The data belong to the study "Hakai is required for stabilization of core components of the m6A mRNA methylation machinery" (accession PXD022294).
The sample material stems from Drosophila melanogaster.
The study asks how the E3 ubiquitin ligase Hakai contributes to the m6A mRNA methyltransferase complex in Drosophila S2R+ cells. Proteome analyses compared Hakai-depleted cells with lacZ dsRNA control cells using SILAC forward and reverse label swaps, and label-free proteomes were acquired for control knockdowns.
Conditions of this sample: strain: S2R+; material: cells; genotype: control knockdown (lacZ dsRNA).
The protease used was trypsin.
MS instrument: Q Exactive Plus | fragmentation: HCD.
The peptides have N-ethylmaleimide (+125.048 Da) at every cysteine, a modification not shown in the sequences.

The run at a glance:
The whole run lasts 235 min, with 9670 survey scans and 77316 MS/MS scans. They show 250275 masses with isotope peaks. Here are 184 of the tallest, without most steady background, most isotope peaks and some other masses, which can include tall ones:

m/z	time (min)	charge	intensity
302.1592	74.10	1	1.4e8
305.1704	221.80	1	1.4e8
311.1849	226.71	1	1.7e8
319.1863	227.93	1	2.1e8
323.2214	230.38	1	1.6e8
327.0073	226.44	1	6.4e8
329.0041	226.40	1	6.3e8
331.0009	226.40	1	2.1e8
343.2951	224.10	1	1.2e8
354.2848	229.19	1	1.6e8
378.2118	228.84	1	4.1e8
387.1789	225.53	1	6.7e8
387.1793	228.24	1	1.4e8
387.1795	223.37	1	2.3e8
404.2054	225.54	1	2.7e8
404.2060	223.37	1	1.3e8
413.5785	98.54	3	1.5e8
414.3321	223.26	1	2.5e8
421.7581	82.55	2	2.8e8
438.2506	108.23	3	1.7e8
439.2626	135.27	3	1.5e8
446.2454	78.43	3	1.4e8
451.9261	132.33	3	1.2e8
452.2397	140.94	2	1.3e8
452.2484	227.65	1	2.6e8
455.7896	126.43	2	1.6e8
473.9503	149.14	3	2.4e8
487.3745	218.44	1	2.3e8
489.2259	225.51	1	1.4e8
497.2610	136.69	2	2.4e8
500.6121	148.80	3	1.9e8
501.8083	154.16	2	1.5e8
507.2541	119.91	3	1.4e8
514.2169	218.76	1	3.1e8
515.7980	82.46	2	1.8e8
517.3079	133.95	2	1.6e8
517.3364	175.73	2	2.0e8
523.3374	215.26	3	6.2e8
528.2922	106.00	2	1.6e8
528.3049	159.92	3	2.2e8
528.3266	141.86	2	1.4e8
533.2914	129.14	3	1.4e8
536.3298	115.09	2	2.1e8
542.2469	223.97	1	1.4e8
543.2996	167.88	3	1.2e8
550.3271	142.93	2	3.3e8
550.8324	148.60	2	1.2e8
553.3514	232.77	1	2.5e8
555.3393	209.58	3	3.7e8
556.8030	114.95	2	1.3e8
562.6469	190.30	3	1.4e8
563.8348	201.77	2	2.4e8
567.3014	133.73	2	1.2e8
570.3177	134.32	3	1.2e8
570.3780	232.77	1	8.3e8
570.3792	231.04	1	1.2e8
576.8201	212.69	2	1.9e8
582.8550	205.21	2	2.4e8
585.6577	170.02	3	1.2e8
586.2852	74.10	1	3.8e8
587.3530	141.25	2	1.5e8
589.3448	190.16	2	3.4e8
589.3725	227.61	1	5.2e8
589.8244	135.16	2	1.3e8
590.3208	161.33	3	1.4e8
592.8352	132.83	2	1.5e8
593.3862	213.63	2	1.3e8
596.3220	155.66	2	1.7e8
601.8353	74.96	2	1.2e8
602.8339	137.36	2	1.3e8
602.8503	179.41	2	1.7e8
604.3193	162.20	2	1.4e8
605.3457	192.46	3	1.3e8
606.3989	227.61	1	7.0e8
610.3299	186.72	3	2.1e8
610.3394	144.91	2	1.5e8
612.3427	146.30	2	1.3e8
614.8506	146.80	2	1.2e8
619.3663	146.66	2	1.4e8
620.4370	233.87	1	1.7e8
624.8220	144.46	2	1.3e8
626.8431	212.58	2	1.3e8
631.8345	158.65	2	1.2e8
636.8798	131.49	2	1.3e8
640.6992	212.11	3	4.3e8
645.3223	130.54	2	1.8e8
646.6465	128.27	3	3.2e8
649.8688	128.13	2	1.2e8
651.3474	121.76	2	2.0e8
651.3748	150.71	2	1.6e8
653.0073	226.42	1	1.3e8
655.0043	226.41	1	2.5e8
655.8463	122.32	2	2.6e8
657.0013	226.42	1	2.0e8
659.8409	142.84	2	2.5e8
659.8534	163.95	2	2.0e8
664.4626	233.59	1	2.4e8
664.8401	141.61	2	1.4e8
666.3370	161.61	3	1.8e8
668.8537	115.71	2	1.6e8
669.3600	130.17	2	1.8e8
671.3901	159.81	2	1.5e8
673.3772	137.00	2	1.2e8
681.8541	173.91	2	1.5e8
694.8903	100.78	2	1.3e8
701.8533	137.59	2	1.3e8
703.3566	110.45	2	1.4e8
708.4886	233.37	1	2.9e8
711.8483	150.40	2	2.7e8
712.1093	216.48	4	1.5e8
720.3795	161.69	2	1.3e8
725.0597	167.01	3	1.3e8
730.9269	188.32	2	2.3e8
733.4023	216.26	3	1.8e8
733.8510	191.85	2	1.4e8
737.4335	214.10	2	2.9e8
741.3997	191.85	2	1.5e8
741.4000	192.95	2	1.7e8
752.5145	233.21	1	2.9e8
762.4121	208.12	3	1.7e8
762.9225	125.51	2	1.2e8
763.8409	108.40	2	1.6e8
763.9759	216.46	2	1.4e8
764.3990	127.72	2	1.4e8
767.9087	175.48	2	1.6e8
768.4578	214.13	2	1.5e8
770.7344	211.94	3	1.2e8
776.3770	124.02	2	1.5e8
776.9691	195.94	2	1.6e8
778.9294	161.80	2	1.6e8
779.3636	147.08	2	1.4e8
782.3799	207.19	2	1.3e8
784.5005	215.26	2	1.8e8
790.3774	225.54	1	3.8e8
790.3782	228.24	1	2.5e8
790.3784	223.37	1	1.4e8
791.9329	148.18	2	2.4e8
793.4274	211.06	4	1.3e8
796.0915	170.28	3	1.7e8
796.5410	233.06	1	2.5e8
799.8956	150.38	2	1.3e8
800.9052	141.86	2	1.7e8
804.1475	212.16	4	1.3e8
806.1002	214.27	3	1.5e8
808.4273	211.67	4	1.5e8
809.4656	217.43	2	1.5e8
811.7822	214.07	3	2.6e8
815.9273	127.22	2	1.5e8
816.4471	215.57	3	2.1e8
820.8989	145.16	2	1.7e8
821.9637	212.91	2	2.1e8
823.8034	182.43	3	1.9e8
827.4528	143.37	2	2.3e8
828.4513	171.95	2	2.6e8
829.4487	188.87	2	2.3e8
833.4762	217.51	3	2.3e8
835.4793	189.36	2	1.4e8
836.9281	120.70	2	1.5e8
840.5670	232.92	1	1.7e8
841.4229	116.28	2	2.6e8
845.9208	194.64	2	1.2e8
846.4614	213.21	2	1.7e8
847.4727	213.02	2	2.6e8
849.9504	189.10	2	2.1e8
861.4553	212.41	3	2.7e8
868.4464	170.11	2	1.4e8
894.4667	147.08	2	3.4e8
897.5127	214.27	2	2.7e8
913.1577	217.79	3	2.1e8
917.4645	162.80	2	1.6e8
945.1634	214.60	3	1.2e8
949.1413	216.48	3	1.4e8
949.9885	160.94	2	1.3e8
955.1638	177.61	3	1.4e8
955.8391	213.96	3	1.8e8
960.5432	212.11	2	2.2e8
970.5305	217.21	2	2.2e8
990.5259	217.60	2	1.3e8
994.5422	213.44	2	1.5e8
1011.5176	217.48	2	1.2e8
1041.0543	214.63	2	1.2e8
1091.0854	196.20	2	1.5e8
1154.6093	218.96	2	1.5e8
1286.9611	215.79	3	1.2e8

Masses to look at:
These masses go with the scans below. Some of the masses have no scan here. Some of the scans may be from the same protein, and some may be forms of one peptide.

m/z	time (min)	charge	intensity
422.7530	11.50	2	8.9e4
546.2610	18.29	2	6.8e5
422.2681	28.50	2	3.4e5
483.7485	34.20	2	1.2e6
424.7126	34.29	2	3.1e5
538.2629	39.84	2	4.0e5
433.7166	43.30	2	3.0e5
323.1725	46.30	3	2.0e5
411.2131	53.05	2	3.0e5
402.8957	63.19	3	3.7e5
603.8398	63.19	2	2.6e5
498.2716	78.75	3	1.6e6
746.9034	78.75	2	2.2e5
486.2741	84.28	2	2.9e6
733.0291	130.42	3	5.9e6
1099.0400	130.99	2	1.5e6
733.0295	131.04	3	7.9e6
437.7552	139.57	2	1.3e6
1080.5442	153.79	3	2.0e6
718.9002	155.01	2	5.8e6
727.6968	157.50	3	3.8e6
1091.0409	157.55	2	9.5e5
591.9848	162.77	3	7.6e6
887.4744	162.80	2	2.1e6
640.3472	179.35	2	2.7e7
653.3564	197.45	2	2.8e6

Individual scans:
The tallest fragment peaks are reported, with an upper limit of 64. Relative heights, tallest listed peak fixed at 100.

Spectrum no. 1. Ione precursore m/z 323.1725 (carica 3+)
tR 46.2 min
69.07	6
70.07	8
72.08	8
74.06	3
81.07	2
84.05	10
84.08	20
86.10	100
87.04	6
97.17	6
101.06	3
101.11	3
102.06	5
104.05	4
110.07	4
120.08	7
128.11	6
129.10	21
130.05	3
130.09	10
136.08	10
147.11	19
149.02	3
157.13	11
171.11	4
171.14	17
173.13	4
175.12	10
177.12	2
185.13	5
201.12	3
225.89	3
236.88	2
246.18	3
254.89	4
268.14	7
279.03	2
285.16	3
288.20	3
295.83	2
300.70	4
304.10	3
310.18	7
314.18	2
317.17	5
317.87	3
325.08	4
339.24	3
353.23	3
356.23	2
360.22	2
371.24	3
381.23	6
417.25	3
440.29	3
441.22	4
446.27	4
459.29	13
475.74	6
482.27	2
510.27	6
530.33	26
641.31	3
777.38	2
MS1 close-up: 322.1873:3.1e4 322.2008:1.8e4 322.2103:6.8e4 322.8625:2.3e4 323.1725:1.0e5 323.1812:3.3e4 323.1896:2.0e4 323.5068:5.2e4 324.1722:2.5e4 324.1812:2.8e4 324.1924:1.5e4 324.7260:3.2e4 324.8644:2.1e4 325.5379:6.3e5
Peak annotations: no ion series assigned
Likeliest peptide: unknown

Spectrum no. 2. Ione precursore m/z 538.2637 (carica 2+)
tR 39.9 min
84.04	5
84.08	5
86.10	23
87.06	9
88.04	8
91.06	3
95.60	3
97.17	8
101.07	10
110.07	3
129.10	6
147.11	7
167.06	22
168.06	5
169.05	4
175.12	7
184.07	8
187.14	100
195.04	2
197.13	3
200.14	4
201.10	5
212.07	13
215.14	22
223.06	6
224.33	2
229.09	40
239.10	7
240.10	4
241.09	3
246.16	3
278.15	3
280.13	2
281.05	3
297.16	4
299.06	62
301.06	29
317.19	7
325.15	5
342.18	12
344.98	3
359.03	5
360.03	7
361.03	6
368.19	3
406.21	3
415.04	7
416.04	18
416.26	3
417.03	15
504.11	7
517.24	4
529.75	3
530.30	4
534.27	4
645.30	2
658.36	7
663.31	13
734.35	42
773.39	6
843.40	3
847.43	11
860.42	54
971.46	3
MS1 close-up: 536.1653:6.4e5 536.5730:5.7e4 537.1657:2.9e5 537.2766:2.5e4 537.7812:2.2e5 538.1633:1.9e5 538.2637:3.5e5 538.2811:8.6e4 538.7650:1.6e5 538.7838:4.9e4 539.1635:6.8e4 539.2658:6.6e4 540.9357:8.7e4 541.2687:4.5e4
Peak annotations: y1 = 147.11; y2 = 278.15; y3 = 406.21; y4 = 534.27; y5 = 663.31; y6 = 734.35; y7 = 847.43; b2 = 229.09; b3 = 342.18; y1-H2O = 129.10; y4-NH3 = 517.24; y5-H2O = 645.30; b2-NH3 = 212.07; b3-NH3 = 325.15; a1 = 87.06; a2 = 201.10; prec-NH3^2 = 529.75; imm E-H2O = 84.04; imm K-NH3 = 84.08; imm L/I = 86.10; imm Q = 101.07
Likeliest peptide: NNIAEQQMK
Estimated probability: 99%

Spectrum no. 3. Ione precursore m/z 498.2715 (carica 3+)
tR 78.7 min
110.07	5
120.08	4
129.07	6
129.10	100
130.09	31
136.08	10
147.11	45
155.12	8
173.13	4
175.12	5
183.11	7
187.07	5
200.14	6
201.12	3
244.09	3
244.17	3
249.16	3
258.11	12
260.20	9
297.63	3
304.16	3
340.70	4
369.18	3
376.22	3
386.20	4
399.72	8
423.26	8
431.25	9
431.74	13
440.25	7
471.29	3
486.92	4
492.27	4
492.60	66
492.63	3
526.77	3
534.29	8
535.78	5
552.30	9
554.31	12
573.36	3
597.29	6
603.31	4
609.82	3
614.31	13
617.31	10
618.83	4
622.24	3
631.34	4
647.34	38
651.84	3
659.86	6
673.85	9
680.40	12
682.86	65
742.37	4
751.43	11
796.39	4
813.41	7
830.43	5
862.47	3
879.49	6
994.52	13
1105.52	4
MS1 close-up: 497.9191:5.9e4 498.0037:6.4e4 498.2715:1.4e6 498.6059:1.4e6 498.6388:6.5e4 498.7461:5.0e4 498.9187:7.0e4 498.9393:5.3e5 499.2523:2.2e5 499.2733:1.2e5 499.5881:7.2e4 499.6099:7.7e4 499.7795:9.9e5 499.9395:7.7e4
Peak annotations: y1 = 147.11; y2 = 260.20; y3 = 423.26; y4 = 552.30; y5 = 680.40; y5^2 = 340.70; y6 = 751.43; y6^2 = 376.22; y7 = 879.49; y7^2 = 440.25; y8 = 994.52; y9^2 = 554.31; y10^2 = 618.83; y11^2 = 647.34; y12^2 = 682.86; b2 = 200.14; b4 = 386.20; b6 = 614.31; b7 = 742.37; b8 = 813.41; b10^2 = 535.78; b11^2 = 617.31; b12^2 = 673.85; y1-H2O = 129.10; y1-NH3 = 130.09; y4-H2O = 534.29; y7-NH3 = 862.47; y7-H2O^2 = 431.25; y7-NH3^2 = 431.74; y10-H2O^2 = 609.82; b2-NH3 = 183.11; b3-H2O^2 = 120.08; b4-NH3 = 369.18; b6-NH3 = 597.29; b8-NH3 = 796.39; b10-H2O^2 = 526.77; prec-H2O^3 = 492.27; prec-NH3^3 = 492.60; internal-AG = 129.07; internal-GE = 187.07; internal-DQ = 244.09; internal-AGE = 258.11; imm Y = 136.08
Likeliest peptide: KAGEIDQAKEYLK
Estimated probability: 99%

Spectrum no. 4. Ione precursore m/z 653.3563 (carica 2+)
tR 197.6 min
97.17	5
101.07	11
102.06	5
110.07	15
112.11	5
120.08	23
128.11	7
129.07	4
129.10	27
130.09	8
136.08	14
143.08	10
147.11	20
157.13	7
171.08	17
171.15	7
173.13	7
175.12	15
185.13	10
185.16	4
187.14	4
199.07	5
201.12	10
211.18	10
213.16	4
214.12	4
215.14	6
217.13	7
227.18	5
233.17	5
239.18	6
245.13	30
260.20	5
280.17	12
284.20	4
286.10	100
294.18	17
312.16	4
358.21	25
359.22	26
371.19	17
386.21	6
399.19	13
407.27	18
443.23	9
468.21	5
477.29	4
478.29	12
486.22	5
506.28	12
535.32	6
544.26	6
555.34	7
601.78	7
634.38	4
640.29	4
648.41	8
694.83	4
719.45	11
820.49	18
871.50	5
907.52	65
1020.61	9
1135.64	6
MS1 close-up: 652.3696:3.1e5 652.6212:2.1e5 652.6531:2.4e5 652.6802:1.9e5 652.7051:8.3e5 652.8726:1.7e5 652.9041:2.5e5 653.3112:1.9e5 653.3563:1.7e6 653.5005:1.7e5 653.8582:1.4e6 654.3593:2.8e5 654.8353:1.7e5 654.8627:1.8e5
Peak annotations: y1 = 147.11; y2 = 260.20; y3 = 407.27; y4 = 535.32; y5 = 648.41; y6 = 719.45; y7 = 820.49; y8 = 907.52; y9 = 1020.61; y10 = 1135.64; b2 = 171.08; b3 = 286.10; b4 = 399.19; b5 = 486.22; y1-H2O = 129.10; y1-NH3 = 130.09; b5-H2O = 468.21; b7-H2O = 640.29; a2 = 143.08; a4 = 371.19; internal-AL-CO = 157.13; internal-IS-CO = 173.13; internal-AL = 185.13; internal-IS = 201.12; imm Q = 101.07; imm F = 120.08
Likeliest peptide: (+26)-SGDISTALQFLK
Estimated probability: 85%

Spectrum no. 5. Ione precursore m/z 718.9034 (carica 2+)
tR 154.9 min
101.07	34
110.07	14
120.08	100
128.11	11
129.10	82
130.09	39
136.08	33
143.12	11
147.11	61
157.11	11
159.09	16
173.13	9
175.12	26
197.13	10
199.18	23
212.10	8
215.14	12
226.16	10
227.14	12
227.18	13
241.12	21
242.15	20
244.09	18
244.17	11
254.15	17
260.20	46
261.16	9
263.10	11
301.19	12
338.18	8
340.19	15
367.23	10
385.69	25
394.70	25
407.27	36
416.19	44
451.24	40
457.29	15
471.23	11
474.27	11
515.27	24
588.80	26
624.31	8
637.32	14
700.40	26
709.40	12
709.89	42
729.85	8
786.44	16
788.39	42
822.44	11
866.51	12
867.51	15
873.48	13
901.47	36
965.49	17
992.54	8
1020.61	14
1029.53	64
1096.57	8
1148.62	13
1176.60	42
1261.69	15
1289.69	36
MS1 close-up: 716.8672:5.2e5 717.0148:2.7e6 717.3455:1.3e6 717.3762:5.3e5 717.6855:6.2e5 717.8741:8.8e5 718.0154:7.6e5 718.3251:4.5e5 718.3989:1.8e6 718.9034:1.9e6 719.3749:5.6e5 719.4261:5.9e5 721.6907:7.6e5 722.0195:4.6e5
Peak annotations: y1 = 147.11; y2 = 260.20; y3 = 407.27; y9 = 1020.61; b4 = 416.19; b8 = 788.39; b8^2 = 394.70; b9 = 901.47; b9^2 = 451.24; b10 = 1029.53; b10^2 = 515.27; b11 = 1176.60; b11^2 = 588.80; b12 = 1289.69; y1-H2O = 129.10; y1-NH3 = 130.09; y12-H2O = 1261.69; b8-H2O^2 = 385.69; a9 = 873.48; prec-H2O^2 = 709.40; prec-NH3^2 = 709.89; internal-LQ = 242.15; internal-FL = 261.16; imm Q = 101.07; imm F = 120.08
Likeliest peptide: RSGDISTALQFLK as its M+1 isotope
Estimated probability: 99%

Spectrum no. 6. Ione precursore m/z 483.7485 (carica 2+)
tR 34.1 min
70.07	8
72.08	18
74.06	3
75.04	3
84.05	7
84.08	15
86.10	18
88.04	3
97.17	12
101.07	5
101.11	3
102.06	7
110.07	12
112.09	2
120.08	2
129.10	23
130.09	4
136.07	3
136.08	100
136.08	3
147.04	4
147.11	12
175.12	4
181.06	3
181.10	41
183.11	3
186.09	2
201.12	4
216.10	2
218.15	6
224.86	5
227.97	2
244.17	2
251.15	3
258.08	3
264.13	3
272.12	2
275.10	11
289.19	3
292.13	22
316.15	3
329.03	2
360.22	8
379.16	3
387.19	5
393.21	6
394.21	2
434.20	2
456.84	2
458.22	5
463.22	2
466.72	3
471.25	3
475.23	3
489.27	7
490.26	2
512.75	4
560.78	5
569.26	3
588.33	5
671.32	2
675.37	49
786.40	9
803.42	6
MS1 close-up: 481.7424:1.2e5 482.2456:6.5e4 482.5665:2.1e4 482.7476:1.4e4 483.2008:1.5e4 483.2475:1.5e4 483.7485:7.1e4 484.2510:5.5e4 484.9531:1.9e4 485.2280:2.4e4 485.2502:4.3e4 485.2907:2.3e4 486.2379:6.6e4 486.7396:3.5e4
Peak annotations: y1 = 147.11; y2 = 218.15; y3 = 289.19; y4 = 360.22; y5 = 489.27; y6 = 588.33; y7 = 675.37; y8 = 803.42; b2 = 292.13; b3 = 379.16; y1-H2O = 129.10; y1-NH3 = 130.09; y2-NH3 = 201.12; y5-H2O = 471.25; y8-NH3 = 786.40; y8-H2O^2 = 393.21; b2-NH3 = 275.10; a2 = 264.13; prec-NH3^2 = 475.23; internal-QS = 216.10; internal-EAA = 272.12; internal-SVE = 316.15; internal-SVEA = 387.19; imm V = 72.08; imm E-H2O = 84.05; imm K-NH3 = 84.08; imm Q = 101.07; imm K = 101.11; imm E = 102.06; imm Y = 136.08
Likeliest peptide: YQSVEAAAK
Estimated probability: 99%

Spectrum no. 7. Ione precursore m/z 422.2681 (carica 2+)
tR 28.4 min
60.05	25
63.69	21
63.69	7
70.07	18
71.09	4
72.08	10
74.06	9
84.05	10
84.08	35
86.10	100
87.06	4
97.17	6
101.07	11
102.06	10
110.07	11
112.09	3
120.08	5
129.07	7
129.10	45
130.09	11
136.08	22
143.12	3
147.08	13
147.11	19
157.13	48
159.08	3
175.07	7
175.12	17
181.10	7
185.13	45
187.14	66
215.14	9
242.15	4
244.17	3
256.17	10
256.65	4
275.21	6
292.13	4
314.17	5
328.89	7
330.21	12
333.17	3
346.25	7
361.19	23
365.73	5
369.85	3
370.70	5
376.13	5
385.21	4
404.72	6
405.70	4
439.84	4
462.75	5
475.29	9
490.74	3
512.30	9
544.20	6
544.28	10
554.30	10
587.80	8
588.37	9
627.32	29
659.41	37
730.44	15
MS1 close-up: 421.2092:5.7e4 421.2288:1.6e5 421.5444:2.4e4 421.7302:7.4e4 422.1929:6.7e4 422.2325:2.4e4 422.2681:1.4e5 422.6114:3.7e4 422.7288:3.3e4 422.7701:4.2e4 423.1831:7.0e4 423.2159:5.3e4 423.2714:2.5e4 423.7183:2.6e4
Peak annotations: y1 = 147.11; y2 = 275.21; y3 = 346.25; y4 = 475.29; y5 = 588.37; y6 = 659.41; y6^2 = 330.21; y7 = 730.44; y7^2 = 365.73; b2 = 185.13; b3 = 256.17; y1-H2O = 129.10; y1-NH3 = 130.09; a2 = 157.13; internal-AAIE = 385.21; imm E-H2O = 84.05; imm K-NH3 = 84.08; imm L/I = 86.10; imm E = 102.06
Likeliest peptide: LAAIEAKK
Estimated probability: 99%

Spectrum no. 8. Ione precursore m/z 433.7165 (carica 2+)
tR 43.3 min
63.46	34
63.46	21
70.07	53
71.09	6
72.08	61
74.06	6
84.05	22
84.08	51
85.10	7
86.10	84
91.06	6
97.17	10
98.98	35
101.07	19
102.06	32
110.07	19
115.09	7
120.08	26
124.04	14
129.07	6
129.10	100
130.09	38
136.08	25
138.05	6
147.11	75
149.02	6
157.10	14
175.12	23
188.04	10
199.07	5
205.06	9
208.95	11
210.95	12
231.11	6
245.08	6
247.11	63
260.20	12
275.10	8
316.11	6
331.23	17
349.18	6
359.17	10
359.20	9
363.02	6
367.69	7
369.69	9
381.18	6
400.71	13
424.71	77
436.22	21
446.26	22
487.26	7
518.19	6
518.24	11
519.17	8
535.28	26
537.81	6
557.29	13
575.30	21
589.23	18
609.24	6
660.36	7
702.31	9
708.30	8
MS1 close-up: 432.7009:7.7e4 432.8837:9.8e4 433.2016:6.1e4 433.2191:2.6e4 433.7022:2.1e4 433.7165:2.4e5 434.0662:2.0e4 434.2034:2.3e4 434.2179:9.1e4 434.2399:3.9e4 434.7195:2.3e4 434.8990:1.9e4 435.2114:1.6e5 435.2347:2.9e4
Peak annotations: y1 = 147.11; y2 = 260.20; y3 = 331.23; y4 = 446.26; y5 = 575.30; y6^2 = 369.69; y1-H2O = 129.10; y1-NH3 = 130.09; y5-H2O = 557.29; b2-NH3 = 275.10; b4-H2O = 518.19; b4-NH3 = 519.17; b5-H2O = 589.23; b6-H2O = 702.31; a1 = 101.07; prec-H2O^2 = 424.71; internal-EDA = 316.11; imm E-H2O = 84.05; imm K-NH3 = 84.08; imm L/I = 86.10; imm E = 102.06; imm Y = 136.08
Likeliest peptide: QYEDAIK
Estimated probability: 99%
Likely also present: M(ox)KQNPFVSSSR, charge 3, m/z 432.88; its peaks: y1 = 175.12; y3 = 349.18; y4 = 436.22; b4 = 518.24; y5 = 535.28

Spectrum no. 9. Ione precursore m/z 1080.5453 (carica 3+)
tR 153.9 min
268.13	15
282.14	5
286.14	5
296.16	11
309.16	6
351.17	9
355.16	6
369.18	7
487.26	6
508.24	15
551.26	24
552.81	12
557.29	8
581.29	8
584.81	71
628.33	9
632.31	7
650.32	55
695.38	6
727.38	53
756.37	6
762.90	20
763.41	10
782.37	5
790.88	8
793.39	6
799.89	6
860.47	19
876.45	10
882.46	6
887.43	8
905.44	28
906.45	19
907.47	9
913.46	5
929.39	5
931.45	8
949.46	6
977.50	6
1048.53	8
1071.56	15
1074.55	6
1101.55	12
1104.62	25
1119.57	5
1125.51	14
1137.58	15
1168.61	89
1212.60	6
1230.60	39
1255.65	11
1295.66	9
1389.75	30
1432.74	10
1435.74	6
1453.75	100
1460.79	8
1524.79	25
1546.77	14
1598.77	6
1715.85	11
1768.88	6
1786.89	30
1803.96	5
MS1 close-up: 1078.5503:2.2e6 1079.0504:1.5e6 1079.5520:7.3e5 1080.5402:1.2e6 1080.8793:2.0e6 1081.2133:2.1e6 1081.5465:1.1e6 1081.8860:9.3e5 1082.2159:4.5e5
Peak annotations: y4 = 551.26; y6 = 763.41; y7 = 860.47; y9 = 1071.56; y10 = 1168.61; y10^2 = 584.81; y11 = 1255.65; y11^2 = 628.33; y13 = 1453.75; y13^2 = 727.38; y14 = 1524.79; y14^2 = 762.90; y21^2 = 1119.57; y25^2 = 1295.66; b4 = 355.16; b7 = 650.32; b10 = 905.44; b12 = 1101.55; b13 = 1230.60; b18 = 1715.85; b19 = 1786.89; y4-CH4SO = 487.26; y10-CH4SO = 1104.62; y10-CH4SO^2 = 552.81; y13-CH4SO = 1389.75; y13-H2O = 1435.74; y13-CH4SO^2 = 695.38; y14-CH4SO = 1460.79; b7-H2O = 632.31; b10-H2O = 887.43; b13-H2O = 1212.60; b17-H2O = 1598.77; b19-H2O = 1768.88; prec-H2O^3 = 1074.55; internal-PTS-H2O = 268.13; internal-SPP = 282.14; internal-PTS = 286.14; internal-PPT = 296.16; internal-PPN = 309.16; internal-PDPPT = 508.24; internal-PTTSVA = 557.29; internal-PGTPVE = 581.29
Likeliest peptide: AAPDPPTPGTPVEPTTSVAPTSPPNPLVTQM(ox)R
Estimated probability: 90%

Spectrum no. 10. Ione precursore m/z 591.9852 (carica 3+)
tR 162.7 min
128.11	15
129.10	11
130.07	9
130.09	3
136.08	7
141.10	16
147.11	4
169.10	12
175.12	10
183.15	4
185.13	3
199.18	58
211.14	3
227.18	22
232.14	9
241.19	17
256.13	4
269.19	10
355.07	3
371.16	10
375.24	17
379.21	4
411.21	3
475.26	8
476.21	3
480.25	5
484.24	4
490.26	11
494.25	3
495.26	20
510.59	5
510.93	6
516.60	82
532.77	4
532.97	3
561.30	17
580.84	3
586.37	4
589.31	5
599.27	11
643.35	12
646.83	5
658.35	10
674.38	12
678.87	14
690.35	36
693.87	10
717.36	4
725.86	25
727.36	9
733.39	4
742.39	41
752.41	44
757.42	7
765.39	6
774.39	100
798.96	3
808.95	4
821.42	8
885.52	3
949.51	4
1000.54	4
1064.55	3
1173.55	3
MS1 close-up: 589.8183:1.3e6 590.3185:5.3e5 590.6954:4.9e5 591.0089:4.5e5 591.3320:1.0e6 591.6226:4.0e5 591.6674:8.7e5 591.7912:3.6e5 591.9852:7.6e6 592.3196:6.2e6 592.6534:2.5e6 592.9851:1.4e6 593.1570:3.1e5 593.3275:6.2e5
Peak annotations: y1 = 175.12; y3 = 375.24; y4 = 490.26; y5 = 561.30; y6 = 674.38; y7 = 821.42; y7^2 = 411.21; y8 = 949.51; y8^2 = 475.26; y9 = 1064.55; y9^2 = 532.77; y10^2 = 589.31; y11^2 = 646.83; y12^2 = 690.35; y13^2 = 725.86; y14^2 = 774.39; y14^3 = 516.60; b2 = 227.18; y7-CH4SO = 757.42; y7-CH4SO^2 = 379.21; y8-CH4SO = 885.52; y9-CH4SO = 1000.54; y12-CH4SO^2 = 658.35; y13-CH4SO^2 = 693.87; y14-CH4SO^2 = 742.39; y14-H2O^2 = 765.39; a2 = 199.18; internal-PA-CO = 141.10; internal-PA = 169.10; internal-LP-CO = 183.15; internal-IA = 185.13; internal-LP = 211.14; internal-PAS = 256.13; internal-PASD = 371.16; internal-PASDL = 484.24; internal-PASDLD = 599.27
Likeliest peptide: LLPASDLDKM(ox)IADSLR
Estimated probability: 99%

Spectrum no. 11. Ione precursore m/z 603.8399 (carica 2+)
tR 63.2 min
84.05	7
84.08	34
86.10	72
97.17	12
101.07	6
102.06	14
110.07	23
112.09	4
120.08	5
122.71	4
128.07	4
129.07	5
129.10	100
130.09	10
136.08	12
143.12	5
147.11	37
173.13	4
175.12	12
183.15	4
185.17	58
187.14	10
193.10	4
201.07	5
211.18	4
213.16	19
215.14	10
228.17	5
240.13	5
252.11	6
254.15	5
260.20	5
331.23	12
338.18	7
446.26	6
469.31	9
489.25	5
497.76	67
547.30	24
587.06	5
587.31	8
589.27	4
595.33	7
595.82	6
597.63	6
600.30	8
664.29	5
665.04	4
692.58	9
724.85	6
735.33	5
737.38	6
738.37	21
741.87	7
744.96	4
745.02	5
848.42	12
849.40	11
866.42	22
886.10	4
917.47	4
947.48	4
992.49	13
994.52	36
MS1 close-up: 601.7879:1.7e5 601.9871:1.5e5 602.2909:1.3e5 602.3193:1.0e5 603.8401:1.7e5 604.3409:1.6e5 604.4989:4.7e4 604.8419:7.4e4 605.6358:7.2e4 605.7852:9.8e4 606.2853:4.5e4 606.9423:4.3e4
Compared with scan 8, the neutral mass is about 340.25 Da heavier. Recurring here: that scan's y1, y2, y3 and y4.
Peak annotations: y1 = 147.11; y2 = 260.20; y3 = 331.23; y4 = 446.26; y6 = 738.37; y7 = 866.42; y8 = 994.52; y8^2 = 497.76; y9^2 = 547.30; b2 = 213.16; b4 = 469.31; b8 = 947.48; y1-H2O = 129.10; y1-NH3 = 130.09; y7-H2O = 848.42; y7-NH3 = 849.40; y8-NH3^2 = 489.25; a2 = 185.17; prec-NH3^2 = 595.33; internal-VK = 228.17; imm E-H2O = 84.05; imm K-NH3 = 84.08; imm L/I = 86.10; imm Q = 101.07; imm E = 102.06; imm Y = 136.08
Likeliest peptide: IVKQYEDAIK
Estimated probability: 99%

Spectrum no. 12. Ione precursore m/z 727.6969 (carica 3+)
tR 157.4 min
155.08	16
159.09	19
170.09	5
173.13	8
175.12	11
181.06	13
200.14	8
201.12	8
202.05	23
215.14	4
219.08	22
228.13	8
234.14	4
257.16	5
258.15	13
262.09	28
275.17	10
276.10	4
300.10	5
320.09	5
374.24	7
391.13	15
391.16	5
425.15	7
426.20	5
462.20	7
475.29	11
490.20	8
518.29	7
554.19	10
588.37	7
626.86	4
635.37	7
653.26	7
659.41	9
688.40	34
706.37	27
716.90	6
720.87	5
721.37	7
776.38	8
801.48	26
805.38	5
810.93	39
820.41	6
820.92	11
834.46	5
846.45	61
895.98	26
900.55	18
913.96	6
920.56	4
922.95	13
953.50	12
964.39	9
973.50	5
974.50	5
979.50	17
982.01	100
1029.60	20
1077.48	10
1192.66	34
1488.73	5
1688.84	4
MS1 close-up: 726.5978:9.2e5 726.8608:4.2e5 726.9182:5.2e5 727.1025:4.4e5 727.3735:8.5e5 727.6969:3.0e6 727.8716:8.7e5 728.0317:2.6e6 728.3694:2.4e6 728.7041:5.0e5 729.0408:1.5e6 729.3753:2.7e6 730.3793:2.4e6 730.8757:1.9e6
Peak annotations: y2 = 275.17; y3 = 374.24; y4 = 475.29; y5 = 588.37; y6 = 659.41; y12^2 = 716.90; y14^2 = 810.93; y15^2 = 846.45; y16^2 = 895.98; y17^2 = 953.50; y18^2 = 982.01; b2 = 219.08; b3 = 276.10; b4 = 391.13; b5 = 490.20; y2-H2O = 257.16; y2-NH3 = 258.15; y18-NH3^2 = 973.50; b2-CH4SO = 155.08; b5-CH4SO = 426.20; a5 = 462.20; prec-CH4SO^3 = 706.37; internal-TV-CO = 173.13; internal-NL-CO = 200.14; internal-TV = 201.12; internal-LT = 215.14; internal-NL = 228.13; internal-M(ox)GD = 320.09; internal-FEN = 391.16
Likeliest peptide: AM(ox)GDVAGMNRFENLALTVQK
Estimated probability: 99%

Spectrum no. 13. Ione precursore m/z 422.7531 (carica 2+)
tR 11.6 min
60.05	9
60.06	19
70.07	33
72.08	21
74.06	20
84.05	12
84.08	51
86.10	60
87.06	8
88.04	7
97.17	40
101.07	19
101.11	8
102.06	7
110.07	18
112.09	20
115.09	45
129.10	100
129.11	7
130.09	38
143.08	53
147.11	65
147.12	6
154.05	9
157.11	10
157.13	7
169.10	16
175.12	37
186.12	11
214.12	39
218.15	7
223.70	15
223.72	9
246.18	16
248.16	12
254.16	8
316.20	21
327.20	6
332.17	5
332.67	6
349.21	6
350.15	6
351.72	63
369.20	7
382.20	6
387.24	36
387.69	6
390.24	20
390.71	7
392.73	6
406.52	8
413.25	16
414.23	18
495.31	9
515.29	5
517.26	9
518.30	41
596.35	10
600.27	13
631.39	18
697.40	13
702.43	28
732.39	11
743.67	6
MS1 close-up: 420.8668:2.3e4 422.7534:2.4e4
Peak annotations: y1 = 175.12; y3 = 390.24; y4 = 518.30; y5 = 631.39; y5^2 = 316.20; y6 = 702.43; y6^2 = 351.72; y7^2 = 387.24; b2 = 143.08; b3 = 214.12; b4 = 327.20; y1-H2O = 157.11; a2 = 115.09; a3 = 186.12; imm S = 60.05; imm Q-NH3 = 84.05; imm K-NH3 = 84.08; imm L/I = 86.10; imm Q = 101.07; imm K = 101.11; imm R-NH3 = 112.09
Likeliest peptide: AAALQSKR
Estimated probability: 99%

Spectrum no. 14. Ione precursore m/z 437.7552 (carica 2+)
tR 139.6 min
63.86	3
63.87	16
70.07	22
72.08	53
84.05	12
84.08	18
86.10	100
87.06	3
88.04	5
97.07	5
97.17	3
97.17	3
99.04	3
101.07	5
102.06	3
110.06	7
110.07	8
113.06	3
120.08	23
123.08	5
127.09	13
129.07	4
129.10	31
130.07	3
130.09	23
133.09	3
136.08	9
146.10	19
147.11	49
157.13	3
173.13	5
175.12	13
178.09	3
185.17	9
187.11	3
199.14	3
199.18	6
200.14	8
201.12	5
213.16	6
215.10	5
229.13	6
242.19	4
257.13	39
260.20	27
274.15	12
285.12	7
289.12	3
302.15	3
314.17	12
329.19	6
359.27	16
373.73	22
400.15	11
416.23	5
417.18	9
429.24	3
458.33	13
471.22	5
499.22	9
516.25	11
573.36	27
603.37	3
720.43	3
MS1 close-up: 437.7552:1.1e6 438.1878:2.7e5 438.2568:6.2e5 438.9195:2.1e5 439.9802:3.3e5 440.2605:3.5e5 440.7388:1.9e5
Peak annotations: y1 = 147.11; y2 = 260.20; y3 = 359.27; y4 = 458.33; y5 = 573.36; y6 = 720.43; b2 = 302.15; b3 = 417.18; b4 = 516.25; y1-H2O = 129.10; y1-NH3 = 130.09; y2-H2O = 242.19; b2-NH3 = 285.12; b3-NH3 = 400.15; b4-NH3 = 499.22; a1 = 127.09; a2 = 274.15; prec-NH3^2 = 429.24; internal-VI-CO = 185.17; internal-DV-CO = 187.11; internal-VV = 199.14; internal-VI = 213.16; internal-DV = 215.10; internal-DVV = 314.17; imm V = 72.08; imm Q-NH3 = 84.05; imm K-NH3 = 84.08; imm L/I = 86.10; imm D = 88.04; imm Q = 101.07; imm F = 120.08
Likeliest peptide: (+26)-QFDVVIK
Estimated probability: 80%

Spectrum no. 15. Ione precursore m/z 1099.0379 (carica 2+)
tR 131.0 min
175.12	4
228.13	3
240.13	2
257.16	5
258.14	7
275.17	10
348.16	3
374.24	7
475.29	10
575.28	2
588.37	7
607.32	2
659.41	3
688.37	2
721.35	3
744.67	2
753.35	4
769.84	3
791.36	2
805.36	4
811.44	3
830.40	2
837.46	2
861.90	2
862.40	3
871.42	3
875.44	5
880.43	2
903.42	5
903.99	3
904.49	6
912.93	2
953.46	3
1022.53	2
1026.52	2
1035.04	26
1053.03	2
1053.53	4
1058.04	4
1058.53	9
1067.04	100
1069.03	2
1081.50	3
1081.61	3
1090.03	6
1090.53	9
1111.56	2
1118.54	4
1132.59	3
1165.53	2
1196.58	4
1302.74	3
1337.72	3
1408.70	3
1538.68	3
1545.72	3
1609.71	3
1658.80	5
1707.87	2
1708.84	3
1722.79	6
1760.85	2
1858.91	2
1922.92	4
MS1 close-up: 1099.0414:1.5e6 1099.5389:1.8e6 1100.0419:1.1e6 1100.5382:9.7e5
Compared with scan 12, this peptide measures about 15.99 Da heavier. Shared peaks include scan 12's y2, y3, y4, y5 and y6.
Peak annotations: y2 = 275.17; y3 = 374.24; y4 = 475.29; y5 = 588.37; y6 = 659.41; b14 = 1538.68; b14^2 = 769.84; b15 = 1609.71; b15^2 = 805.36; b16 = 1722.79; b16^2 = 861.90; b18 = 1922.92; y2-H2O = 257.16; y2-NH3 = 258.14; b15-CH4SO = 1545.72; b16-CH4SO = 1658.80; b17-H2O^2 = 903.42; b18-CH4SO = 1858.91; prec-CH4SO^2 = 1067.04; prec-H2O^2 = 1090.03; prec-NH3^2 = 1090.53; internal-VAG = 228.13; b16^2 isotope = 862.40
Likeliest peptide: AM(ox)GDVAGM(ox)NRFENLALTVQK
Estimated probability: 90%

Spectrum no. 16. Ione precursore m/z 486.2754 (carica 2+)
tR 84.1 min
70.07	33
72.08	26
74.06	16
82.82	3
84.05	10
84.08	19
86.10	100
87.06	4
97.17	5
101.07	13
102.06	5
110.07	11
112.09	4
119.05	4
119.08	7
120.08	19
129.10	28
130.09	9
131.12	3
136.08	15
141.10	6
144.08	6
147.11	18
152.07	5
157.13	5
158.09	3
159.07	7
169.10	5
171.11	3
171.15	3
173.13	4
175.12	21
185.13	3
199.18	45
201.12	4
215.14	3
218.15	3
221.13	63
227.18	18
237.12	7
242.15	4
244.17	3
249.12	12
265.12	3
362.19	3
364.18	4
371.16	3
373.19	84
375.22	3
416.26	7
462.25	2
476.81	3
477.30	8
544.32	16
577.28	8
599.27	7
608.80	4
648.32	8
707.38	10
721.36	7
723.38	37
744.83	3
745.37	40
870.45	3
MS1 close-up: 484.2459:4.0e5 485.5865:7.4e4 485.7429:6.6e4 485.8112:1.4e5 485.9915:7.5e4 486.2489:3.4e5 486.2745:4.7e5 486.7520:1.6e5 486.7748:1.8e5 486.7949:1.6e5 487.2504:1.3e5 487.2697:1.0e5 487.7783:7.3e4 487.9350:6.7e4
Relative to scan 10, the neutral mass is about 802.40 Da lighter. Shared peaks include scan 10's b2. Shifted by that mass, divided by the ion's charge: that scan's y8 to 147.11 (y1 here), y14^2 to 373.19 (y7^2 here).
Peak annotations: y1 = 147.11; y3 = 375.22; y5 = 577.28; y6 = 648.32; y7 = 745.37; y7^2 = 373.19; b2 = 227.18; y1-H2O = 129.10; y1-NH3 = 130.09; y7-H2O^2 = 364.18; a2 = 199.18; internal-PA-CO = 141.10; internal-PA = 169.10; internal-PASD = 371.16; internal-PASDLD = 599.27; imm P = 70.07; imm K-NH3 = 84.08; imm L/I = 86.10
Likeliest peptide: LLPASDLDK
Estimated probability: 95%

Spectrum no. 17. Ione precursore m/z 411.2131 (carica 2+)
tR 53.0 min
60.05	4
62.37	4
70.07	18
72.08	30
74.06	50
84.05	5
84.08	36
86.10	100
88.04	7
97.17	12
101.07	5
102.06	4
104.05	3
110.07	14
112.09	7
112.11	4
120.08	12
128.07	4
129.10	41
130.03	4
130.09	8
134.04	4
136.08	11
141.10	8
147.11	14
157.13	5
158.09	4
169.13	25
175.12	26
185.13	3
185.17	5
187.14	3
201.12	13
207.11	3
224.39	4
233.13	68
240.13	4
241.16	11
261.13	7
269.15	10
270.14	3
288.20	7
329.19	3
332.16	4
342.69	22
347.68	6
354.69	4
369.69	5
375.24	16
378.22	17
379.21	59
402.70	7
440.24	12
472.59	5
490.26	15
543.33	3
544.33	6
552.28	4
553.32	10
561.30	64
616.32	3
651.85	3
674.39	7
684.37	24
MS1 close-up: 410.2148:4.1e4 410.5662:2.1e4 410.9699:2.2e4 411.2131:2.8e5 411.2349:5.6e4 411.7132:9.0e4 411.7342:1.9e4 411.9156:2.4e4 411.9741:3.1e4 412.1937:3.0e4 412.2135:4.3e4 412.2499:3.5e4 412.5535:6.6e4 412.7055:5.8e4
Against scan 10, this peptide measures about 952.52 Da lighter. Shared peaks include that scan's y1, y3, y4, y5 and y6.
Peak annotations: y1 = 175.12; y2 = 288.20; y3 = 375.24; y4 = 490.26; y5 = 561.30; y6 = 674.39; b2 = 261.13; b3 = 332.16; y1-NH3 = 158.09; a2 = 233.13; prec-CH4SO^2 = 379.21; prec-NH3^2 = 402.70; imm S = 60.05; imm L/I = 86.10; imm D = 88.04; imm M = 104.05; imm R-NH3 = 112.09
Likeliest peptide: M(ox)IADSLR
Estimated probability: 99%

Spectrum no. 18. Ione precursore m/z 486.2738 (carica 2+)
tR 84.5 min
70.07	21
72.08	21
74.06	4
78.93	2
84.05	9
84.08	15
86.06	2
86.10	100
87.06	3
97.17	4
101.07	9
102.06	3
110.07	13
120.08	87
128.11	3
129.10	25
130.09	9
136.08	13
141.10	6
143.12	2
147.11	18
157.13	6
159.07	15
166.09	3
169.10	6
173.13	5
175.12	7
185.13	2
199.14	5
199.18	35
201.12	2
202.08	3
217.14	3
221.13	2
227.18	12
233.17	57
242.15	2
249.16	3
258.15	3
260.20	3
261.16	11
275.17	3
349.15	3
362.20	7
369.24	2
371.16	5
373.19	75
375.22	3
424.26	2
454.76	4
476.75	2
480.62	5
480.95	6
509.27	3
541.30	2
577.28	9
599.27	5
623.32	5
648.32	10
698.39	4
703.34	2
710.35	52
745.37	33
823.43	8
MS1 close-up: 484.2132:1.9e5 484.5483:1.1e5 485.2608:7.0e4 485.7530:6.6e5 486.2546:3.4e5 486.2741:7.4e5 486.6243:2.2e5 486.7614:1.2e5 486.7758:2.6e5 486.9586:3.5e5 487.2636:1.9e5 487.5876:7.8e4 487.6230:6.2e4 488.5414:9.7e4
The same precursor as scan 16 and at about the same time. The peaks in common include scan 16's b2, y1, y3, y5, y6, y7 and y7^2.
Peak annotations: y1 = 147.11; y3 = 375.22; y5 = 577.28; y6 = 648.32; y7 = 745.37; y7^2 = 373.19; b2 = 227.18; y1-H2O = 129.10; y1-NH3 = 130.09; a2 = 199.18; internal-PA-CO = 141.10; internal-PA = 169.10; internal-PASD = 371.16; internal-PASDLD = 599.27; imm P = 70.07; imm K-NH3 = 84.08; imm L/I = 86.10
Likeliest peptide: LLPASDLDK
Estimated probability: 99%

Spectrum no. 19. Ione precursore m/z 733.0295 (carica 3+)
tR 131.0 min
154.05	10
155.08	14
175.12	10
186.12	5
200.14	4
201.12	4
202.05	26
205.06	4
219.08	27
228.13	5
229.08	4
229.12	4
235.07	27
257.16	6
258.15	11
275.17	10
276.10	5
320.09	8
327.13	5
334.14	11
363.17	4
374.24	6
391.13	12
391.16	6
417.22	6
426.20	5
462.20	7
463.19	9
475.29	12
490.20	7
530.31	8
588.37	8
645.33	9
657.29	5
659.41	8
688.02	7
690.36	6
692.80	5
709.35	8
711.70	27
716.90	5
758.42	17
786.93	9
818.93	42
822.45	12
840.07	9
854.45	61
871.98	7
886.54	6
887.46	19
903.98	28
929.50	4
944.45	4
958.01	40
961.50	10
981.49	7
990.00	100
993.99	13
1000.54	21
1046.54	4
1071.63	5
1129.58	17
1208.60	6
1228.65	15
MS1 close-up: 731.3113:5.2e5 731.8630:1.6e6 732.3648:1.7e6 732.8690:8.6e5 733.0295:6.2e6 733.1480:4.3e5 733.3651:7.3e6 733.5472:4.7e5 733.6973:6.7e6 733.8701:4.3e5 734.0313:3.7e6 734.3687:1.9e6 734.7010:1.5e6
The same neutral mass as scan 15, in a different charge state and at about the same time. Recurring here: that scan's y2, y3, y4, y5 and y6.
Peak annotations: y2 = 275.17; y3 = 374.24; y4 = 475.29; y5 = 588.37; y6 = 659.41; y8 = 886.54; y12^2 = 716.90; y14^2 = 818.93; y15^2 = 854.45; y16^2 = 903.98; y17^2 = 961.50; y18^2 = 990.00; y19^3 = 709.35; b2 = 219.08; b3 = 276.10; b4 = 391.13; b5 = 490.20; y2-H2O = 257.16; y2-NH3 = 258.15; y14-CH4SO^2 = 786.93; y15-CH4SO^2 = 822.45; y16-CH4SO^2 = 871.98; y17-CH4SO^2 = 929.50; y18-CH4SO^2 = 958.01; y18-NH3^2 = 981.49; b2-CH4SO = 155.08; b4-CH4SO = 327.13; b5-CH4SO = 426.20; a5 = 462.20; prec-CH4SO^3 = 711.70; internal-NL-CO = 200.14; internal-TV = 201.12; internal-M(ox)G = 205.06; internal-NL = 228.13; internal-M(ox)GD = 320.09; internal-FEN = 391.16
Likeliest peptide: AM(ox)GDVAGM(ox)NRFENLALTVQK
Estimated probability: 99%
Likely also present: SM(ox)VELELDINQR, charge 2, m/z 731.86; its peaks: y1 = 175.12; b2 = 235.07; b3 = 334.14; y3 = 417.22; b4 = 463.19; y4 = 530.31; y5 = 645.33; y6 = 758.42; y7 = 887.46; y8 = 1000.54; y9 = 1129.58; y10 = 1228.65

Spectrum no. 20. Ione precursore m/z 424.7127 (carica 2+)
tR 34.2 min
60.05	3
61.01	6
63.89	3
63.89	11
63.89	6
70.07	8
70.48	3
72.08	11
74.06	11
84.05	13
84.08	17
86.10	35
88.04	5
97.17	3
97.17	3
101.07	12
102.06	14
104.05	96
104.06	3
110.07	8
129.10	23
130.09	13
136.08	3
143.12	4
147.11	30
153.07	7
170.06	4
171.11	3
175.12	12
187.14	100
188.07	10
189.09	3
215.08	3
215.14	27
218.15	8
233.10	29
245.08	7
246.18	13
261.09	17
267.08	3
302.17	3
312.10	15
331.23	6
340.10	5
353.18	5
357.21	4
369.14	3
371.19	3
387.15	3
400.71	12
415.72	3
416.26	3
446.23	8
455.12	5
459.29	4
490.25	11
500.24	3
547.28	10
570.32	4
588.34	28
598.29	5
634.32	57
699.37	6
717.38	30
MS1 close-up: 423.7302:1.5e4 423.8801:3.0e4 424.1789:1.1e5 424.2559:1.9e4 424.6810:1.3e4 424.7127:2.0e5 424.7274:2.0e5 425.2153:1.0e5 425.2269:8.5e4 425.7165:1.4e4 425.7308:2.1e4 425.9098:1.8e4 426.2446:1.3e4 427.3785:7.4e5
Peak annotations: y1 = 147.11; y2 = 218.15; y3 = 331.23; y4 = 459.29; y5 = 588.34; y6 = 717.38; b2 = 261.09; y1-H2O = 129.10; y1-NH3 = 130.09; y5-H2O = 570.32; y6-H2O = 699.37; a2 = 233.10; internal-EQL-H2O = 353.18; internal-EEQ-H2O = 369.14; internal-EQL = 371.19; internal-EEQ = 387.15; internal-EEQL = 500.24; imm E-H2O = 84.05; imm K-NH3 = 84.08; imm L/I = 86.10; imm Q = 101.07; imm E = 102.06; imm M = 104.05
Likeliest peptide: MEEQLAK
Estimated probability: 99%

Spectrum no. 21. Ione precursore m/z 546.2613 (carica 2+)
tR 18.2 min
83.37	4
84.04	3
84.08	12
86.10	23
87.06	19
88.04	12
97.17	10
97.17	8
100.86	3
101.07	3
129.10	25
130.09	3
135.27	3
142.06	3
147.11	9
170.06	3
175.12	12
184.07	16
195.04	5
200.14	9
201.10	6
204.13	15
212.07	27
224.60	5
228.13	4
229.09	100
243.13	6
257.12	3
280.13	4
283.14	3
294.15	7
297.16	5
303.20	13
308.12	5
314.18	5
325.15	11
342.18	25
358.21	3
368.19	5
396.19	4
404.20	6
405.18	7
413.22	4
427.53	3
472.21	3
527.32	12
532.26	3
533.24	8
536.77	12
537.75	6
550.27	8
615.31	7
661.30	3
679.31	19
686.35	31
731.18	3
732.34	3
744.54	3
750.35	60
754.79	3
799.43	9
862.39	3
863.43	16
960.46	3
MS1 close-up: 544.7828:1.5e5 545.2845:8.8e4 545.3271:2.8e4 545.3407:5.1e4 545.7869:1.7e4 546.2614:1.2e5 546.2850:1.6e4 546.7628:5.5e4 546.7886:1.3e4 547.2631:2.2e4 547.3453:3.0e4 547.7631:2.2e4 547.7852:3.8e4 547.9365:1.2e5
Against scan 2, the neutral mass is about 16.00 Da heavier. The peaks in common include that scan's b2, b3 and y1. Moved by the same mass: that scan's y2 to 294.15, y4 to 550.27, y5 to 679.31, y6 to 750.35, y7 to 863.43.
Peak annotations: y1 = 147.11; y2 = 294.15; y4 = 550.27; y5 = 679.31; y6 = 750.35; y7 = 863.43; b2 = 229.09; b3 = 342.18; b4 = 413.22; y1-H2O = 129.10; y1-NH3 = 130.09; y3-CH4SO = 358.21; y3-H2O = 404.20; y3-NH3 = 405.18; y4-H2O = 532.26; y4-NH3 = 533.24; y5-CH4SO = 615.31; y5-H2O = 661.30; y6-CH4SO = 686.35; y6-H2O = 732.34; y7-CH4SO = 799.43; b2-NH3 = 212.07; b3-NH3 = 325.15; b4-NH3 = 396.19; a1 = 87.06; a2 = 201.10; a3 = 314.18; prec-NH3^2 = 537.75; internal-NI-CO = 200.14; internal-NI = 228.13; internal-QQ = 257.12; imm E-H2O = 84.04; imm K-NH3 = 84.08; imm L/I = 86.10; imm Q = 101.07
Likeliest peptide: NNIAEQQM(ox)K
Estimated probability: 99%

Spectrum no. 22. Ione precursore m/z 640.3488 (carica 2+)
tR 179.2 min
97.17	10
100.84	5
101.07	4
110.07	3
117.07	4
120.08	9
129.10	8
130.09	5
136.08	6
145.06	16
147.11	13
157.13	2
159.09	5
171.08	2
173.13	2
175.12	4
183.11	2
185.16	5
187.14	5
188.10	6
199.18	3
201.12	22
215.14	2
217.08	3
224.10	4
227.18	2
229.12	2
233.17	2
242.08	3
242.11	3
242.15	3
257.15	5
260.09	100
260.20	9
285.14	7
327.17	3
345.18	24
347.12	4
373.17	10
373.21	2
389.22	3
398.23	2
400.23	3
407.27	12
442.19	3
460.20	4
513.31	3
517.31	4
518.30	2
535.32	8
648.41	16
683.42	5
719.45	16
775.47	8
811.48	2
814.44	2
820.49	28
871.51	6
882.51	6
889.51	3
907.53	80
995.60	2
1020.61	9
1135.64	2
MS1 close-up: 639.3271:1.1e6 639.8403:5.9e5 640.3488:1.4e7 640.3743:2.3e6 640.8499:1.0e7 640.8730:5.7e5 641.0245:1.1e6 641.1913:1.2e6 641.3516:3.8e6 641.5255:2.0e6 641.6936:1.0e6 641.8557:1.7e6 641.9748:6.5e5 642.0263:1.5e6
Against scan 4, this peptide measures about 26.02 Da lighter. Recurring here: scan 4's y3, y4, y5, y6, y7, y8, y9 and y10. Shifted by that mass: scan 4's b2 to 145.06, b3 to 260.09, b4 to 373.17, b5 to 460.20.
Peak annotations: y1 = 147.11; y2 = 260.20; y3 = 407.27; y4 = 535.32; y5 = 648.41; y6 = 719.45; y7 = 820.49; y8 = 907.53; y9 = 1020.61; y10 = 1135.64; b2 = 145.06; b3 = 260.09; b4 = 373.17; b5 = 460.20; y1-H2O = 129.10; y1-NH3 = 130.09; y4-H2O = 517.31; y4-NH3 = 518.30; y8-H2O = 889.51; b3-H2O = 242.08; b5-H2O = 442.19; a2 = 117.07; a4 = 345.18; internal-IS-CO = 173.13; internal-IS-H2O = 183.11; internal-IS = 201.12; internal-DI = 229.12; internal-LQ = 242.15; internal-ISTA = 373.21; internal-LQF = 389.22; imm Q = 101.07; imm F = 120.08
Likeliest peptide: SGDISTALQFLK
Estimated probability: 99%

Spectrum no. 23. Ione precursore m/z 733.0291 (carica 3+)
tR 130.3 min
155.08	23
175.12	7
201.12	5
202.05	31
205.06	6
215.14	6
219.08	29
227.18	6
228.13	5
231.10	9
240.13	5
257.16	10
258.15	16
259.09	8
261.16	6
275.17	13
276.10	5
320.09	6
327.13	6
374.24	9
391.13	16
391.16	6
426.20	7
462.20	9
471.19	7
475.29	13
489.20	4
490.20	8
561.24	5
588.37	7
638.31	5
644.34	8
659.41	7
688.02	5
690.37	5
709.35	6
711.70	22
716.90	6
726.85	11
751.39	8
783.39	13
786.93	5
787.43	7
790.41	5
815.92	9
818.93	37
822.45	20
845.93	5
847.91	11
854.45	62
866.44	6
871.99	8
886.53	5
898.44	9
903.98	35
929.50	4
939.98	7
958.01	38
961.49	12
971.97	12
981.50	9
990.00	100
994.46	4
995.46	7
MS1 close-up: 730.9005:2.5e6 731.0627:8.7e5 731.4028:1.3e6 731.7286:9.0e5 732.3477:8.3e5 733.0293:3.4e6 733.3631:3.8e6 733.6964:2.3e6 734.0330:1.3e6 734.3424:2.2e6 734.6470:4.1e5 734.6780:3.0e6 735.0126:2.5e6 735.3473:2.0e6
The same precursor as scan 19. Recurring here: that scan's y8, y12^2, y14^2, y15^2, y16^2, y17^2, y18^2 and y19^3.
Peak annotations: y2 = 275.17; y3 = 374.24; y4 = 475.29; y5 = 588.37; y6 = 659.41; y8 = 886.53; y12^2 = 716.90; y13^2 = 790.41; y14^2 = 818.93; y15^2 = 854.45; y16^2 = 903.98; y17^2 = 961.49; y18^2 = 990.00; y19^3 = 709.35; b2 = 219.08; b3 = 276.10; b4 = 391.13; b5 = 490.20; b6 = 561.24; y2-H2O = 257.16; y2-NH3 = 258.15; y14-CH4SO^2 = 786.93; y15-CH4SO^2 = 822.45; y15-NH3^2 = 845.93; y16-CH4SO^2 = 871.99; y17-CH4SO^2 = 929.50; y18-CH4SO^2 = 958.01; y18-NH3^2 = 981.50; b2-CH4SO = 155.08; b4-CH4SO = 327.13; b5-CH4SO = 426.20; a5 = 462.20; prec-CH4SO^3 = 711.70; internal-TV = 201.12; internal-M(ox)G = 205.06; internal-LT = 215.14; internal-NL = 228.13; internal-M(ox)GD = 320.09; internal-FEN = 391.16; y14-CH4SO^2 isotope = 787.43
Likeliest peptide: AM(ox)GDVAGM(ox)NRFENLALTVQK
Estimated probability: 99%

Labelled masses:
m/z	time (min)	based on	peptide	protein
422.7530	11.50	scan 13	AAALQSKR	l(2)gd1
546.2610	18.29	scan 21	NNIAEQQM(ox)K	l(2)gd1
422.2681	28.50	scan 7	LAAIEAKK	l(2)gd1
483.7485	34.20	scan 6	YQSVEAAAK	l(2)gd1
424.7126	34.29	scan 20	MEEQLAK	l(2)gd1
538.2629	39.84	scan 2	NNIAEQQMK	l(2)gd1
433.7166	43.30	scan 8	QYEDAIK	l(2)gd1
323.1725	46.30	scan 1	not assigned	-
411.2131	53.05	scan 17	M(ox)IADSLR	l(2)gd1
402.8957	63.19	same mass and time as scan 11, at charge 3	IVKQYEDAIK	l(2)gd1
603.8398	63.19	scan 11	IVKQYEDAIK	l(2)gd1
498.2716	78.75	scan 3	KAGEIDQAKEYLK	l(2)gd1
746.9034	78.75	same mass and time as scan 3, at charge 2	KAGEIDQAKEYLK	l(2)gd1
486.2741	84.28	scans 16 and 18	LLPASDLDK	l(2)gd1
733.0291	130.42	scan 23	AM(ox)GDVAGM(ox)NRFENLALTVQK	l(2)gd1
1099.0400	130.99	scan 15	AM(ox)GDVAGM(ox)NRFENLALTVQK	l(2)gd1
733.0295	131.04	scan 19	AM(ox)GDVAGM(ox)NRFENLALTVQK	l(2)gd1
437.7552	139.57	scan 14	(+26)-QFDVVIK (uncertain)	l(2)gd1, if the peptide is right
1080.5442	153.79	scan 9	AAPDPPTPGTPVEPTTSVAPTSPPNPLVTQM(ox)R	l(2)gd1
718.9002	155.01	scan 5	RSGDISTALQFLK as its M+1 isotope	l(2)gd1
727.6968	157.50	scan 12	AM(ox)GDVAGMNRFENLALTVQK	l(2)gd1
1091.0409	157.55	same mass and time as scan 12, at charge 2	AM(ox)GDVAGMNRFENLALTVQK	l(2)gd1
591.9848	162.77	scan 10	LLPASDLDKM(ox)IADSLR	l(2)gd1
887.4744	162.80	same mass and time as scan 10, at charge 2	LLPASDLDKM(ox)IADSLR	l(2)gd1
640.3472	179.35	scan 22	SGDISTALQFLK	l(2)gd1
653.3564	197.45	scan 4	(+26)-SGDISTALQFLK	l(2)gd1

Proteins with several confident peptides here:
- Scans 2, 3, 4, 5, 6, 7, 8, 9, 10, 11, 12, 13, 15, 16, 17, 18, 19, 20, 21, 22 and 23: 15 peptides of Coiled-coil and C2 domain-containing protein 1-like (l(2)gd1, Q9VKJ9). These scans cover residues 68-83, 233-264, 272-291, 372-380, 394-403, 492-500, 511-530, 588-594 and 608-627 of its 816 residues. Scan 14 may belong here too.